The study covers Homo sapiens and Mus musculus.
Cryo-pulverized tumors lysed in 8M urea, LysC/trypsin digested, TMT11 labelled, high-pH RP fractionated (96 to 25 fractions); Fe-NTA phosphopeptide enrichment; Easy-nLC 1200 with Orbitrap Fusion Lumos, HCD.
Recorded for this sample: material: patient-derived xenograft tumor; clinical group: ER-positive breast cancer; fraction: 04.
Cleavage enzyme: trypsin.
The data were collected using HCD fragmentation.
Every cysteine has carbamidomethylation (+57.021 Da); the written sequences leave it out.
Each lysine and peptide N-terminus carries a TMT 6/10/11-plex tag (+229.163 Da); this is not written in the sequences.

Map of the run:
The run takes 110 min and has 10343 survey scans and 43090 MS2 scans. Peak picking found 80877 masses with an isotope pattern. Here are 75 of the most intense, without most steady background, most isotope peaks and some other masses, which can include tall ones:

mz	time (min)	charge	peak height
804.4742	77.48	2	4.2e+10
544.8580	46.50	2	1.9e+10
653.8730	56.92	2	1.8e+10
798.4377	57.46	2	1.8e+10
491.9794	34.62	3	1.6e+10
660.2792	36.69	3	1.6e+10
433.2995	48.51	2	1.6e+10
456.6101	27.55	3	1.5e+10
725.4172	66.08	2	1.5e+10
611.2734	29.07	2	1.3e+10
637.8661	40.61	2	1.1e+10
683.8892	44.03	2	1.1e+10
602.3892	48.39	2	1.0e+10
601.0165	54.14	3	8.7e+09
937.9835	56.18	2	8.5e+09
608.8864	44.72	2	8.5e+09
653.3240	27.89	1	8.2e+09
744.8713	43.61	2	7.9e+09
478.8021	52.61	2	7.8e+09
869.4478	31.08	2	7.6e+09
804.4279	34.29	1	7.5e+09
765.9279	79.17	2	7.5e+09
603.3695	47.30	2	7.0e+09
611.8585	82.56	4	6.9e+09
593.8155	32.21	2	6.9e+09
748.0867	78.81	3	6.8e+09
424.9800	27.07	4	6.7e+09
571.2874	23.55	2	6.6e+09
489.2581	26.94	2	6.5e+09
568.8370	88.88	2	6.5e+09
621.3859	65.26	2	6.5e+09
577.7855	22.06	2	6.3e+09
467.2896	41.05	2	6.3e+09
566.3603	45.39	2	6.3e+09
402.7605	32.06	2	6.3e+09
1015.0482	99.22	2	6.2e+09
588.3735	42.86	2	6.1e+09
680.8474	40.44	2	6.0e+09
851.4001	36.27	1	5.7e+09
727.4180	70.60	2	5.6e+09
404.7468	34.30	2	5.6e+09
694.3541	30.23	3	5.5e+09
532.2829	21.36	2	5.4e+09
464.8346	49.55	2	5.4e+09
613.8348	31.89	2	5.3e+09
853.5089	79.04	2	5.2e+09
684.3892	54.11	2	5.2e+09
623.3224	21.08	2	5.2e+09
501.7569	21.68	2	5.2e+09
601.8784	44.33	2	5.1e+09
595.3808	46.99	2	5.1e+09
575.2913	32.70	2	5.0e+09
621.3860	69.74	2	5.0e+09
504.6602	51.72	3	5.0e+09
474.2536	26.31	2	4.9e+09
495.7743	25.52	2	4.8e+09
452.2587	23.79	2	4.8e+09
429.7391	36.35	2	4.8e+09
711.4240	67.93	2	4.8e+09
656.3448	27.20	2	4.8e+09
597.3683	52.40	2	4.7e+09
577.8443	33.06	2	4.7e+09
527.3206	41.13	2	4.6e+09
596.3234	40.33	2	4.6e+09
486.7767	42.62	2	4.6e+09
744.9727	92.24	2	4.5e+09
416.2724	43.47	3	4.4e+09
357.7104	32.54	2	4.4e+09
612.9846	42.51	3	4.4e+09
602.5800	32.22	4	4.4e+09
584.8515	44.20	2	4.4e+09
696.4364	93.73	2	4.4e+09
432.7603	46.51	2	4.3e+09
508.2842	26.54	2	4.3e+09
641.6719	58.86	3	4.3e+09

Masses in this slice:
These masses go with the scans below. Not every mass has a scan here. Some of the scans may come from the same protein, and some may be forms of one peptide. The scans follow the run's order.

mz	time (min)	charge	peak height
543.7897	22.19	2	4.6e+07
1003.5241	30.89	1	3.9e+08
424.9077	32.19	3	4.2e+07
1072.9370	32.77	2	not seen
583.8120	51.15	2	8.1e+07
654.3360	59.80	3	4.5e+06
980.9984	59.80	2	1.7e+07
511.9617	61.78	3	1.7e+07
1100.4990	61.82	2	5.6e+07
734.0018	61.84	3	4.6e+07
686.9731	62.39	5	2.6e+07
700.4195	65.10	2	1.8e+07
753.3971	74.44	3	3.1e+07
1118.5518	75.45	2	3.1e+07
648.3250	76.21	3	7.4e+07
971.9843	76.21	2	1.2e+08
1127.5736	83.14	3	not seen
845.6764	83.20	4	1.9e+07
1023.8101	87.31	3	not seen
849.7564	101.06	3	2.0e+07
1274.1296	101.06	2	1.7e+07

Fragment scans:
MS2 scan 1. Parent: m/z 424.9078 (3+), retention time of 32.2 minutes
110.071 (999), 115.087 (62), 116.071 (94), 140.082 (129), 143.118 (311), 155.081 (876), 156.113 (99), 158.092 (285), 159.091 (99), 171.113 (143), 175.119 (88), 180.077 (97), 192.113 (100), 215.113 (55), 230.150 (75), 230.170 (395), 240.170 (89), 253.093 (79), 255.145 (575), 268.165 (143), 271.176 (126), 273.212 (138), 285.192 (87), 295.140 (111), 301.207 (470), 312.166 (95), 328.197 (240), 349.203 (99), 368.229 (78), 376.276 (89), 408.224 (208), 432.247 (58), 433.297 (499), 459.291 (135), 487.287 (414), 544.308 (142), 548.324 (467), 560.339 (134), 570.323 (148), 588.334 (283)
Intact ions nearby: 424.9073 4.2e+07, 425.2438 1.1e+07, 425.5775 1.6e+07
Leading candidate: AWTHDGK
Reliability: very strong, 99%
Protein: Prolyl endopeptidase (PREP, P48147, Homo sapiens)
Peak identities: {"imm(H)": 110.071, "imm(W)": 159.091, "tag ion": 230.170, "int(HD)": 253.093, "a_1": 273.212, "b_1": 301.207, "y_1": 376.276, "y_2": 433.297, "a_2": 459.291, "b_2": 487.287, "y_3": 548.324, "a_3": 560.339, "b_3-H2O": 570.323, "b_3": 588.334}

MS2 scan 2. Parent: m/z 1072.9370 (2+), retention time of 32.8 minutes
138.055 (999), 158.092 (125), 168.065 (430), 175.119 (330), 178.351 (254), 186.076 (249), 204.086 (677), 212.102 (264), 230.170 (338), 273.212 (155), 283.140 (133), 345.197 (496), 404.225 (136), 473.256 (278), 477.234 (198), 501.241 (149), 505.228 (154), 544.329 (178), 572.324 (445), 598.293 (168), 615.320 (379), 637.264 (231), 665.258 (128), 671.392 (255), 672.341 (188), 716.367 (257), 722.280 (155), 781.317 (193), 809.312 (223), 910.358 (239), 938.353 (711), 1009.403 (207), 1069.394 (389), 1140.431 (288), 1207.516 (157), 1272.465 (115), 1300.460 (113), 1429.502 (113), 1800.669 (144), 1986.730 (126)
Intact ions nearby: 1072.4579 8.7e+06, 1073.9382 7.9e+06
Leading candidate: DCCGSEMACETPNAGTR
Reliability: very strong, 99%
Protein: DDB1- and CUL4-associated factor 5 (DCAF5, Q96JK2, Homo sapiens)
Peak identities: {"y_1-NH3": 158.092, "y_1": 175.119, "int(PN)": 212.102, "tag ion": 230.170, "int(PNA)": 283.140, "b_1": 345.197, "y_4": 404.225, "a_2": 477.234, "y_5-NH3": 501.241, "b_2": 505.228, "y_6-NH3": 598.293, "y_6": 615.320, "a_3": 637.264, "b_3": 665.258, "y_7": 716.367, "b_4": 722.280, "a_5": 781.317, "b_5": 809.312, "a_6": 910.358, "b_6": 938.353, "b_7": 1069.394, "b_8": 1140.431, "y_11": 1207.516, "a_9": 1272.465, "b_9": 1300.460, "b_10": 1429.502, "y_16": 1800.669}

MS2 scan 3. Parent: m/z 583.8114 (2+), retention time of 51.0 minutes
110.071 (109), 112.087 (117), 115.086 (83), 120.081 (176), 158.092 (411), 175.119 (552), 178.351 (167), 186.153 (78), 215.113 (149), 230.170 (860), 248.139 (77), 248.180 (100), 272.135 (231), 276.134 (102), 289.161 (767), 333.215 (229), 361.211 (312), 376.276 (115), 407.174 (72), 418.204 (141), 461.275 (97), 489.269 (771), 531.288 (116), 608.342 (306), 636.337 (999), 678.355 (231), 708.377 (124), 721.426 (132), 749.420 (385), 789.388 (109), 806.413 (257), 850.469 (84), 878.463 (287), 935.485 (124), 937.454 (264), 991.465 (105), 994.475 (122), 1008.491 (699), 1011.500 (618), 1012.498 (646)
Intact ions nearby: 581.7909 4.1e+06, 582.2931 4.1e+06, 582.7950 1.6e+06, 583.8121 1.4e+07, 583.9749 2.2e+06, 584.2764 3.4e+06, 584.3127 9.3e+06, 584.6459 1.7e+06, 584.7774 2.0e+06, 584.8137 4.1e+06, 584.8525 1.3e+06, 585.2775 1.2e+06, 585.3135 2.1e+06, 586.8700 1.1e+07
Leading candidate: MQFIEGGR
Reliability: very strong, 99%
Protein: Protein transport protein Sec24D (SEC24D, O94855, Homo sapiens) (or a close relative)
Peak identities: {"imm(R-NH3)": 112.087, "imm(F)": 120.081, "y_1-NH3": 158.092, "y_1": 175.119, "y_2-NH3": 215.113, "tag ion": 230.170, "int(QF-CO)": 248.139, "y_3-NH3": 272.135, "int(QF)": 276.134, "y_3": 289.161, "a_1": 333.215, "b_1": 361.211, "y_4": 418.204, "a_2": 461.275, "b_2": 489.269, "y_5": 531.288, "a_3": 608.342, "b_3": 636.337, "y_6": 678.355, "a_4": 721.426, "b_4": 749.420, "y_7-NH3": 789.388, "y_7": 806.413, "a_5": 850.469, "b_5": 878.463, "b_6": 935.485}

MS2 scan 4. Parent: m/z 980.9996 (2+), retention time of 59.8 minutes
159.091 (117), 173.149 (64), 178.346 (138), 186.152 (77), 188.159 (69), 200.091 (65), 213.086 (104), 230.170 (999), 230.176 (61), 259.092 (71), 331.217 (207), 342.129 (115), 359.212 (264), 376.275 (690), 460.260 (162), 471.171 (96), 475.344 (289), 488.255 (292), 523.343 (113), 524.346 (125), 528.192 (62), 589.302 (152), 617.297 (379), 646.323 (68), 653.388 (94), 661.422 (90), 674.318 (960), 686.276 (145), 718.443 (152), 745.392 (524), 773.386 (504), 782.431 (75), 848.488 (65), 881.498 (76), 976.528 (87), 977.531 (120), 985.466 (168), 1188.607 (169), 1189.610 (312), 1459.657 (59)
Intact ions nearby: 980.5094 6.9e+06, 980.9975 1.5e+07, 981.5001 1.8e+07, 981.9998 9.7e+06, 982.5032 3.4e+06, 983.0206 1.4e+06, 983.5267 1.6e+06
Leading candidate: EEEGVPDEEGWVK
Reliability: very strong, 99%
Protein: Ribosomal RNA-processing protein 7 homolog A (RRP7A, Q9Y3A4, Homo sapiens) (or a close relative)
Peak identities: {"imm(W)": 159.091, "int(PD)": 213.086, "tag ion": 230.170, "int(EE)": 259.092, "a_1": 331.217, "int(PDE)": 342.129, "b_1": 359.212, "y_1": 376.275, "a_2": 460.260, "int(PDEE)": 471.171, "y_2": 475.344, "b_2": 488.255, "int(PDEEG)": 528.192, "a_3": 589.302, "b_3": 617.297, "a_4": 646.323, "y_3": 661.422, "b_4": 674.318, "y_4": 718.443, "a_5": 745.392, "b_5": 773.386, "y_6": 976.528, "b_7": 985.466, "y_8": 1188.607}

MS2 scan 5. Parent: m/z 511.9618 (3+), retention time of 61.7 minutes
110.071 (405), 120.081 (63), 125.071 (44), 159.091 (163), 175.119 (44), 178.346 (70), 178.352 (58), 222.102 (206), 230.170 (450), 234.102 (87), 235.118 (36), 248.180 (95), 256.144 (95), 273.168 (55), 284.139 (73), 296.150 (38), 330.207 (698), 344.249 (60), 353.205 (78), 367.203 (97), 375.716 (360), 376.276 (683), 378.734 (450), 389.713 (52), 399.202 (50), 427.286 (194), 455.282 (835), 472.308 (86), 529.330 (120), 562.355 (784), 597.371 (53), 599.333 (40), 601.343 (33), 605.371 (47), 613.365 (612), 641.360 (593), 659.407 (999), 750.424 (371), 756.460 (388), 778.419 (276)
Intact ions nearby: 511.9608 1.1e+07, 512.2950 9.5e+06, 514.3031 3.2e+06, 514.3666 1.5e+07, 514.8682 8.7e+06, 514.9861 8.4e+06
Leading candidate: PQWHPPWK
Reliability: very strong, 99%
Protein: Pleiotropic regulator 1 (PLRG1, O43660, Homo sapiens)
Peak identities: {"imm(H)": 110.071, "imm(W)": 159.091, "tag ion": 230.170, "int(HP)": 235.118, "int(PW-CO)": 256.144, "y_2-NH3^2": 273.168, "int(PW)": 284.139, "y_3^2": 330.207, "y_1": 376.276, "y_4^2": 378.734, "b_4^2": 389.713, "a_2": 427.286, "b_2": 455.282, "y_2": 562.355, "a_3": 613.365, "b_3": 641.360, "y_3": 659.407, "a_4": 750.424, "y_4": 756.460, "b_4": 778.419}

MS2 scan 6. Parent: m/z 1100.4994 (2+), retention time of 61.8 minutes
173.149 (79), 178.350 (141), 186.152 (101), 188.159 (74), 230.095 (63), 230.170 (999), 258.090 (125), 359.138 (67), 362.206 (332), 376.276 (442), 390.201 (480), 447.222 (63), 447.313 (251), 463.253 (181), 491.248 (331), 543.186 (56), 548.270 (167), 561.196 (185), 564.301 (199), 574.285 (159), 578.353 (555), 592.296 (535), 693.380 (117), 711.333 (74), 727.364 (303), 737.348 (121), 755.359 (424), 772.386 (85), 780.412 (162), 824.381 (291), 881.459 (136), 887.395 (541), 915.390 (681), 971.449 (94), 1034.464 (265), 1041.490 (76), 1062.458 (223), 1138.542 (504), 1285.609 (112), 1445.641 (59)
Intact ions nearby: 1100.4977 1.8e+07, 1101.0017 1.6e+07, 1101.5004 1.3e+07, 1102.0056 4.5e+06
Leading candidate: CTTYCFPCTSDMAK
Reliability: very strong, 99%
Protein: Protein transport protein Sec24D (SEC24D, O94855, Homo sapiens)
Peak identities: {"int(PC-CO)": 230.095, "tag ion": 230.170, "int(PC)": 258.090, "int(PCT)": 359.138, "a_1": 362.206, "y_1": 376.276, "b_1": 390.201, "y_2": 447.313, "a_2": 463.253, "b_2": 491.248, "int(PCTSD)": 561.196, "a_3": 564.301, "b_3-H2O": 574.285, "y_3": 578.353, "b_3": 592.296, "y_4": 693.380, "a_4": 727.364, "b_4-H2O": 737.348, "b_4": 755.359, "y_5": 780.412, "y_6": 881.459, "a_5": 887.395, "b_5": 915.390, "a_6": 1034.464, "y_7": 1041.490, "b_6": 1062.458, "y_8": 1138.542, "y_9": 1285.609, "y_10": 1445.641}

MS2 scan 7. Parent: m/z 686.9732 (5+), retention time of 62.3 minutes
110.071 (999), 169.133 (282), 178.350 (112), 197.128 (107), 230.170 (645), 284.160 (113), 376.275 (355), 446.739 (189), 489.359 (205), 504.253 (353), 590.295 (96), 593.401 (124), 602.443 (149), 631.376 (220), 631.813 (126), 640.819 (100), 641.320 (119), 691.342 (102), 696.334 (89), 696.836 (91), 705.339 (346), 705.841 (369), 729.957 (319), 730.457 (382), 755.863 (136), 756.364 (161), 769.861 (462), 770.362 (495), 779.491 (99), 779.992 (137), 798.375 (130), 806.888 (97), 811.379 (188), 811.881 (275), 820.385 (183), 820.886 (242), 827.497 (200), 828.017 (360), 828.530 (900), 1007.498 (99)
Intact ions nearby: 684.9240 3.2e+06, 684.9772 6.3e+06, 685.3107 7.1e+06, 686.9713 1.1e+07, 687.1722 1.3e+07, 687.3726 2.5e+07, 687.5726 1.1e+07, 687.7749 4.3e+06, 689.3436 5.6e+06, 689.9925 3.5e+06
Leading candidate: VYREDDTATEETHPVSWKPEIIK
Reliability: very strong, 99%
Protein: Pleiotropic regulator 1 (PLRG1, O43660, Homo sapiens)
Peak identities: {"imm(H)": 110.071, "int(PV-CO)": 169.133, "int(PV)": 197.128, "tag ion": 230.170, "int(PVS)": 284.160, "y_1": 376.275, "b_5^2": 446.739, "y_2": 489.359, "b_6^2": 504.253, "b_8^2": 590.295, "y_6^2": 593.401, "y_3": 602.443, "b_3-NH3": 631.376, "b_9-H2O^2": 631.813, "b_9^2": 640.819, "b_9^2 isotope": 641.320, "b_10-H2O^2": 696.334, "b_10-H2O^2 isotope": 696.836, "b_10^2": 705.339, "b_10^2 isotope": 705.841, "y_8^2": 729.957, "y_8^2 isotope": 730.457, "b_11^2": 769.861, "b_11^2 isotope": 770.362, "y_9^2": 779.491, "y_9^2 isotope": 779.992, "b_12-H2O^2": 811.379, "b_12-H2O^2 isotope": 811.881, "b_12^2": 820.385, "b_12^2 isotope": 820.886, "int(PVSWK)": 827.497, "y_10^2": 828.017, "b_6": 1007.498}

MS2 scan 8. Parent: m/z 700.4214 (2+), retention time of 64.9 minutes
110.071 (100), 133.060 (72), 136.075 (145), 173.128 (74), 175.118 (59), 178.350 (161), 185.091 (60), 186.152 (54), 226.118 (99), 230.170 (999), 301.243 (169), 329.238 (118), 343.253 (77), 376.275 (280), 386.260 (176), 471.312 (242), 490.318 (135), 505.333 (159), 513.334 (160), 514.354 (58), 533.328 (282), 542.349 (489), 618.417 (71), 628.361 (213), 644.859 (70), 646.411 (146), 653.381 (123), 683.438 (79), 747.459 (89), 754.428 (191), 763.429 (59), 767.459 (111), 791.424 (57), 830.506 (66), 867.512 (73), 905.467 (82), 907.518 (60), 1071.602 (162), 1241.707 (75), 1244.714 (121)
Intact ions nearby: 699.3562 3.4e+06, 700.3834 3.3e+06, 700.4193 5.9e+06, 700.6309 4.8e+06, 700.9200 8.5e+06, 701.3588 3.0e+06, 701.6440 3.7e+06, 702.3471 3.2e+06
Leading candidate: VGFITYNK
Reliability: very strong, 99%
Protein: Protein transport protein Sec24D (SEC24D, O94855, Homo sapiens)
Peak identities: {"imm(Y)": 136.075, "tag ion": 230.170, "a_1": 301.243, "b_1": 329.238, "y_1": 376.275, "b_2": 386.260, "y_2": 490.318, "a_3": 505.333, "b_3": 533.328, "a_4": 618.417, "b_4": 646.411, "y_3": 653.381, "b_5": 747.459, "y_4": 754.428, "y_5": 867.512, "y_7": 1071.602}

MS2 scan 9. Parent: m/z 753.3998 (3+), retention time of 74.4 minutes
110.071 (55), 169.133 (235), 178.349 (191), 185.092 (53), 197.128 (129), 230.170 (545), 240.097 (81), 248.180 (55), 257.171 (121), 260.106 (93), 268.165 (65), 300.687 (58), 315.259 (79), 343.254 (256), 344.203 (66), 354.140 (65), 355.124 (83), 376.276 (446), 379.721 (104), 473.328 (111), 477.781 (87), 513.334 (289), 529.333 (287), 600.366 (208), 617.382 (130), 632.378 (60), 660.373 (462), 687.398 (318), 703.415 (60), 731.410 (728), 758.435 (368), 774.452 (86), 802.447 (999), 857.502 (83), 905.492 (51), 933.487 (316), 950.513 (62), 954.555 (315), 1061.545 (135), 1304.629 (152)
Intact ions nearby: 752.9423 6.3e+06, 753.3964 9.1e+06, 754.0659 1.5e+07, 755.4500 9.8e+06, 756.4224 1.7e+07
Leading candidate: LWMAAMQQDPVASSHK
Reliability: very strong, 99%
Protein: Glutathione S-transferase omega-1 (Gsto1, O09131, Mus musculus)
Peak identities: {"imm(H)": 110.071, "int(PV-CO)": 169.133, "int(PV)": 197.128, "tag ion": 230.170, "y_2^2": 257.171, "int(MQ)": 260.106, "int(PVA)": 268.165, "y_3^2": 300.687, "a_1": 315.259, "b_1": 343.254, "y_4^2": 344.203, "y_1": 376.276, "y_5^2": 379.721, "y_7^2": 477.781, "y_2": 513.334, "b_2": 529.333, "y_3": 600.366, "a_3": 632.378, "b_3": 660.373, "y_4": 687.398, "a_4": 703.415, "b_4": 731.410, "y_5": 758.435, "a_5": 774.452, "b_5": 802.447, "y_6": 857.502, "a_6": 905.492, "b_6": 933.487, "y_7": 954.555, "b_7": 1061.545, "b_9": 1304.629}

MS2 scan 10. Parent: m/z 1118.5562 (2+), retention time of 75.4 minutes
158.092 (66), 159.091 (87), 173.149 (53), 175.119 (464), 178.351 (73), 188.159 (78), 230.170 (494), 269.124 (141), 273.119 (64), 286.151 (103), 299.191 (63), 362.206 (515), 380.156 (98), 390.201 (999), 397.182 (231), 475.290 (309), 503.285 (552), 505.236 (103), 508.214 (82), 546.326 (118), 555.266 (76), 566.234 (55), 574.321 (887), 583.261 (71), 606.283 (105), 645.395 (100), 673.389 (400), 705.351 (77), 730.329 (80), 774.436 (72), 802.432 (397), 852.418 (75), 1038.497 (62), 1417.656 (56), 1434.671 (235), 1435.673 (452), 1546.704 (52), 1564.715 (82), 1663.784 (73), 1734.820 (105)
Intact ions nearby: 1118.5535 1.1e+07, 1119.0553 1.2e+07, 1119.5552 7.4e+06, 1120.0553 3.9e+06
Leading candidate: CIAVEPGNQWFVTGSADR
Reliability: very strong, 99%
Protein: Pleiotropic regulator 1 (PLRG1, O43660, Homo sapiens)
Peak identities: {"y_1-NH3": 158.092, "imm(W)": 159.091, "y_1": 175.119, "tag ion": 230.170, "int(PGN)": 269.124, "y_2-NH3": 273.119, "a_1": 362.206, "b_1": 390.201, "int(PGNQ)": 397.182, "a_2": 475.290, "b_2": 503.285, "y_5": 505.236, "a_3": 546.326, "b_3": 574.321, "int(PGNQW)": 583.261, "y_6": 606.283, "a_4": 645.395, "b_4": 673.389, "y_7": 705.351, "int(PGNQWF)": 730.329, "a_5": 774.436, "b_5": 802.432, "y_8": 852.418, "y_9": 1038.497, "y_13-NH3": 1417.656, "y_13": 1434.671}

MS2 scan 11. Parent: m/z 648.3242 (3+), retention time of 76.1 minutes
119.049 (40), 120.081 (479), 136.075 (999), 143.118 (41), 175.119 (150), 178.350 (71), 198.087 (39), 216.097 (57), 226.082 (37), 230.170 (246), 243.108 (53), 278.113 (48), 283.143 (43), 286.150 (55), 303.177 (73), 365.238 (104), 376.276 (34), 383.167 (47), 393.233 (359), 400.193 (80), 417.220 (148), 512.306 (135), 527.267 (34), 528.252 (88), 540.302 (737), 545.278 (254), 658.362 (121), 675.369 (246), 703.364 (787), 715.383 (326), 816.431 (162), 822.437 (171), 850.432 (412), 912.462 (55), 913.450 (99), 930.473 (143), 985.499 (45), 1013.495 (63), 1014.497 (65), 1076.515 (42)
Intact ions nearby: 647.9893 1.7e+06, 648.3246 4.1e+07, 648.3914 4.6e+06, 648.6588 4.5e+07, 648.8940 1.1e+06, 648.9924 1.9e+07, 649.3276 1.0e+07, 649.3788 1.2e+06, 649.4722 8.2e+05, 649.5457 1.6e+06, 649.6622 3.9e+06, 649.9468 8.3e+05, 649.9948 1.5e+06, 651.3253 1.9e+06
Leading candidate: YFYFYNTGLQNQR
Reliability: very strong, 99%
Protein: Prolyl endopeptidase (PREP, P48147, Homo sapiens)
Peak identities: {"imm(F)": 120.081, "imm(Y)": 136.075, "y_1": 175.119, "int(NT-H2O)": 198.087, "int(NT)": 216.097, "tag ion": 230.170, "int(QN)": 243.108, "int(YN)": 278.113, "y_2-NH3": 286.150, "y_2": 303.177, "a_1": 365.238, "b_1": 393.233, "y_3-NH3": 400.193, "y_3": 417.220, "a_2": 512.306, "y_4-H2O": 527.267, "y_4-NH3": 528.252, "b_2": 540.302, "y_4": 545.278, "y_5": 658.362, "a_3": 675.369, "b_3": 703.364, "y_6": 715.383, "y_7": 816.431, "a_4": 822.437, "b_4": 850.432, "y_8-H2O": 912.462, "y_8-NH3": 913.450, "y_8": 930.473, "a_5": 985.499, "b_5": 1013.495, "b_5 isotope": 1014.497, "y_9-NH3": 1076.515}

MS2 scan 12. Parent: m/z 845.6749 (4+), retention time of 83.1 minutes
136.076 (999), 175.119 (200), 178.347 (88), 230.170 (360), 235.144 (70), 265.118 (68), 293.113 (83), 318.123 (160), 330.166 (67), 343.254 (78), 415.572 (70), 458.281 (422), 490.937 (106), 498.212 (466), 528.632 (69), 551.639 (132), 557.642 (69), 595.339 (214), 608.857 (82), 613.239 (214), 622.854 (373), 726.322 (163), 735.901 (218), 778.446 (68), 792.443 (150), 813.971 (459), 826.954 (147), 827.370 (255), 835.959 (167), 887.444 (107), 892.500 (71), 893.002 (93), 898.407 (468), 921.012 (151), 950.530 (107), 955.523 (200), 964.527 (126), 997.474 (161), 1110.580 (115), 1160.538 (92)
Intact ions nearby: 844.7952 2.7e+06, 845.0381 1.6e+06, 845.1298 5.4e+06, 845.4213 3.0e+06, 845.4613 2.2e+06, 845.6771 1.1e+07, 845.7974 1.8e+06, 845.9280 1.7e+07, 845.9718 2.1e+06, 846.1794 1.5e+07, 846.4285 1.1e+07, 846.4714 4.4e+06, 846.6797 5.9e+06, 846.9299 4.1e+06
Leading candidate: LDHYEKPELSLGSYEYVATLDYCR
Reliability: very strong, 99%
Protein: Protein transport protein Sec24D (SEC24D, O94855, Homo sapiens)
Peak identities: {"imm(Y)": 136.076, "y_1": 175.119, "tag ion": 230.170, "int(YE-CO)": 265.118, "int(YE)": 293.113, "y_2-NH3": 318.123, "int(ELS)": 330.166, "b_1": 343.254, "b_6^3": 415.572, "b_2": 458.281, "b_8^3": 490.937, "y_3": 498.212, "b_9^3": 528.632, "b_10^3": 557.642, "b_3": 595.339, "y_4": 613.239, "b_6^2": 622.854, "y_5": 726.322, "b_8^2": 735.901, "b_9^2": 792.443, "b_10-H2O^2": 826.954, "y_6": 827.370, "b_10^2": 835.959, "b_5": 887.444, "b_11^2": 892.500, "b_11^2 isotope": 893.002, "y_7": 898.407, "b_12^2": 921.012, "b_13-H2O^2": 955.523, "b_13^2": 964.527, "y_8": 997.474, "b_15^2": 1110.580, "y_9": 1160.538}

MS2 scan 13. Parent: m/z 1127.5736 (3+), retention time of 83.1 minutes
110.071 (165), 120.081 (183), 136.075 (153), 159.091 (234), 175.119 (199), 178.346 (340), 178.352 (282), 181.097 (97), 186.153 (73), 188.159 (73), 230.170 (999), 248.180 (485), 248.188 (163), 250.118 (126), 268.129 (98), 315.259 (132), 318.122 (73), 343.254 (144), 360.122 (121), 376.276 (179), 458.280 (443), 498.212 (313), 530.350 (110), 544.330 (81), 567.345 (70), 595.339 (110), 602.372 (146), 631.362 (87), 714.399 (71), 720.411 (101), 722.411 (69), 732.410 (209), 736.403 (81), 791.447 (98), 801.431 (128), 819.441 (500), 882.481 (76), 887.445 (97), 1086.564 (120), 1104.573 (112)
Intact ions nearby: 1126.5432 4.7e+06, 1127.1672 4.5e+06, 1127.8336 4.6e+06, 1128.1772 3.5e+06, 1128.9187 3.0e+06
Leading candidate: LDHYEKPELSLGSYEYVATLDYCR selected as M+1
Reliability: strong, 85%
Protein: Protein transport protein Sec24D (SEC24D, O94855, Homo sapiens)
Peak identities: {"imm(H)": 110.071, "imm(Y)": 136.075, "y_1": 175.119, "tag ion": 230.170, "a_1": 315.259, "y_2-NH3": 318.122, "b_1": 343.254, "b_2": 458.280, "y_3": 498.212, "a_3": 567.345, "b_3": 595.339, "b_5": 887.445}

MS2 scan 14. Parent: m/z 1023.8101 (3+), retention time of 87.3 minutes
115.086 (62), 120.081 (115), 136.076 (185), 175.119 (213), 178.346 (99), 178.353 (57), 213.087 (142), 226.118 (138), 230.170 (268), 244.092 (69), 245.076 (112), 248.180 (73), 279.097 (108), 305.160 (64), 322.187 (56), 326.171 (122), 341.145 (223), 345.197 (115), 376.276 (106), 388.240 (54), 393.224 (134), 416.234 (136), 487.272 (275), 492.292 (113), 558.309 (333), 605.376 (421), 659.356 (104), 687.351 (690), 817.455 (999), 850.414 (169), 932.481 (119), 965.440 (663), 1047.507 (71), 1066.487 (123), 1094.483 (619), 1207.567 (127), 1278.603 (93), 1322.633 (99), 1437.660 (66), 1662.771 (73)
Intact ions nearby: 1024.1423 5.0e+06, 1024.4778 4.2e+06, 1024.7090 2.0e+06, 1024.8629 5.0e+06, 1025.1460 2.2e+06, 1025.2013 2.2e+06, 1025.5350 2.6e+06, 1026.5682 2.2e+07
Leading candidate: DAAAEYDELAEPQDFQDDPDIVAFR
Reliability: very strong, 99%
Protein: Dynactin subunit 4 (Dctn4, Q8CBY8, Mus musculus)
Peak identities: {"imm(F)": 120.081, "imm(Y)": 136.076, "y_1": 175.119, "int(DP)": 213.087, "int(PQ)": 226.118, "tag ion": 230.170, "int(QD)": 244.092, "int(DE)": 245.076, "int(YD)": 279.097, "y_2-NH3": 305.160, "y_2": 322.187, "int(PDI)": 326.171, "int(PQD)": 341.145, "b_1": 345.197, "a_2": 388.240, "y_3": 393.224, "b_2": 416.234, "b_3": 487.272, "y_4": 492.292, "b_4": 558.309, "y_5": 605.376, "a_5": 659.356, "b_5": 687.351, "y_7": 817.455, "b_6": 850.414, "y_8": 932.481, "b_7": 965.440, "y_9": 1047.507, "a_8": 1066.487, "b_8": 1094.483, "b_9": 1207.567, "b_10": 1278.603, "y_11": 1322.633, "y_12": 1437.660, "y_14": 1662.771}

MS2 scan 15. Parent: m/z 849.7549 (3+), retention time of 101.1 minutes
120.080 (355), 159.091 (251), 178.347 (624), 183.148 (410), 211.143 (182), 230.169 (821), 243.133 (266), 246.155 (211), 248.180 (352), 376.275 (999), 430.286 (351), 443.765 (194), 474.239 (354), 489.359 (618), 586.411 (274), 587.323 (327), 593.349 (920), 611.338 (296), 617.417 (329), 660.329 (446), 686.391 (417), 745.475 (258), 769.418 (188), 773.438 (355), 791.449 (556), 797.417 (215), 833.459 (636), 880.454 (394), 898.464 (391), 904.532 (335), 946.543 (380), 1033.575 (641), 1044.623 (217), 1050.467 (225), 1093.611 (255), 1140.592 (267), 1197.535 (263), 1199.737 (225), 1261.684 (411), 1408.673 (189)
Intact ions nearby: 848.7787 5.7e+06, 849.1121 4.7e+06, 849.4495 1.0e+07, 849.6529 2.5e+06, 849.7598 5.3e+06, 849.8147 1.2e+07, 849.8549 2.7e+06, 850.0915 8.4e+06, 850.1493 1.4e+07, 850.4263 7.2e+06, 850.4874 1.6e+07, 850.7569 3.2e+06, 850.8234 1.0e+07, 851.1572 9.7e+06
Leading candidate: FFSWTLEPIFSSSEPTSEAR
Reliability: strong, 90%
Protein: Ubiquitin-associated domain-containing protein 2 (UBAC2, Q8NBM4, Homo sapiens)
Peak identities: {"imm(F)": 120.080, "imm(W)": 159.091, "tag ion": 230.169, "y_2": 246.155, "b_3": 611.338, "y_6": 660.329, "a_4": 769.418, "b_4": 797.417, "b_5-H2O": 880.454, "b_5": 898.464, "y_10": 1050.467, "b_7": 1140.592, "y_11": 1197.535}

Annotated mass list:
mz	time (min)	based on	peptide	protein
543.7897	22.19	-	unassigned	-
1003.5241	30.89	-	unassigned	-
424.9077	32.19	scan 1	AWTHDGK	PREP
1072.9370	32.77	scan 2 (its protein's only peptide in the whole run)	DCCGSEMACETPNAGTR	DCAF5 (rests on one peptide)
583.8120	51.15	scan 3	MQFIEGGR	SEC24D (or a close relative)
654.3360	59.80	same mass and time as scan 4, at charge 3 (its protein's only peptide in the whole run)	EEEGVPDEEGWVK	RRP7A (or a close relative) (rests on one peptide)
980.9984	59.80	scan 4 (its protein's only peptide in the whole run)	EEEGVPDEEGWVK	RRP7A (or a close relative) (rests on one peptide)
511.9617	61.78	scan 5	PQWHPPWK	PLRG1
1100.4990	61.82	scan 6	CTTYCFPCTSDMAK	SEC24D
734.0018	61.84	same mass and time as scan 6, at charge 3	CTTYCFPCTSDMAK	SEC24D
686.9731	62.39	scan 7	VYREDDTATEETHPVSWKPEIIK	PLRG1
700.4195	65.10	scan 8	VGFITYNK	SEC24D
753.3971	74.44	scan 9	LWMAAMQQDPVASSHK	Gsto1
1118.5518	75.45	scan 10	CIAVEPGNQWFVTGSADR	PLRG1
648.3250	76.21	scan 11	YFYFYNTGLQNQR	PREP
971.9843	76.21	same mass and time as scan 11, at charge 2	YFYFYNTGLQNQR	PREP
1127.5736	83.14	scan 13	LDHYEKPELSLGSYEYVATLDYCR selected as M+1	SEC24D
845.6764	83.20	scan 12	LDHYEKPELSLGSYEYVATLDYCR	SEC24D
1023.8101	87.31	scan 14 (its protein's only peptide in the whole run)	DAAAEYDELAEPQDFQDDPDIVAFR	Dctn4 (rests on one peptide)
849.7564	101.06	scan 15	FFSWTLEPIFSSSEPTSEAR	UBAC2
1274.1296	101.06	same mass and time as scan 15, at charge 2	FFSWTLEPIFSSSEPTSEAR	UBAC2

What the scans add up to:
- Scans 1 and 11: 2 peptides of Prolyl endopeptidase (PREP, P48147, Homo sapiens). These scans cover residues 86-98 and 177-183 of its 710 residues.
- Scans 3, 6, 8, 12 and 13: 4 peptides of Protein transport protein Sec24D (SEC24D, O94855, Homo sapiens). These scans cover residues 314-327, 374-381, 409-432 and 485-492 of its 1032 residues. 1 of the peptides could also come from a close relative.
- Scans 5, 7 and 10: 3 peptides of Pleiotropic regulator 1 (PLRG1, O43660, Homo sapiens). These scans cover residues 188-195, 209-226 and 488-510 of its 514 residues.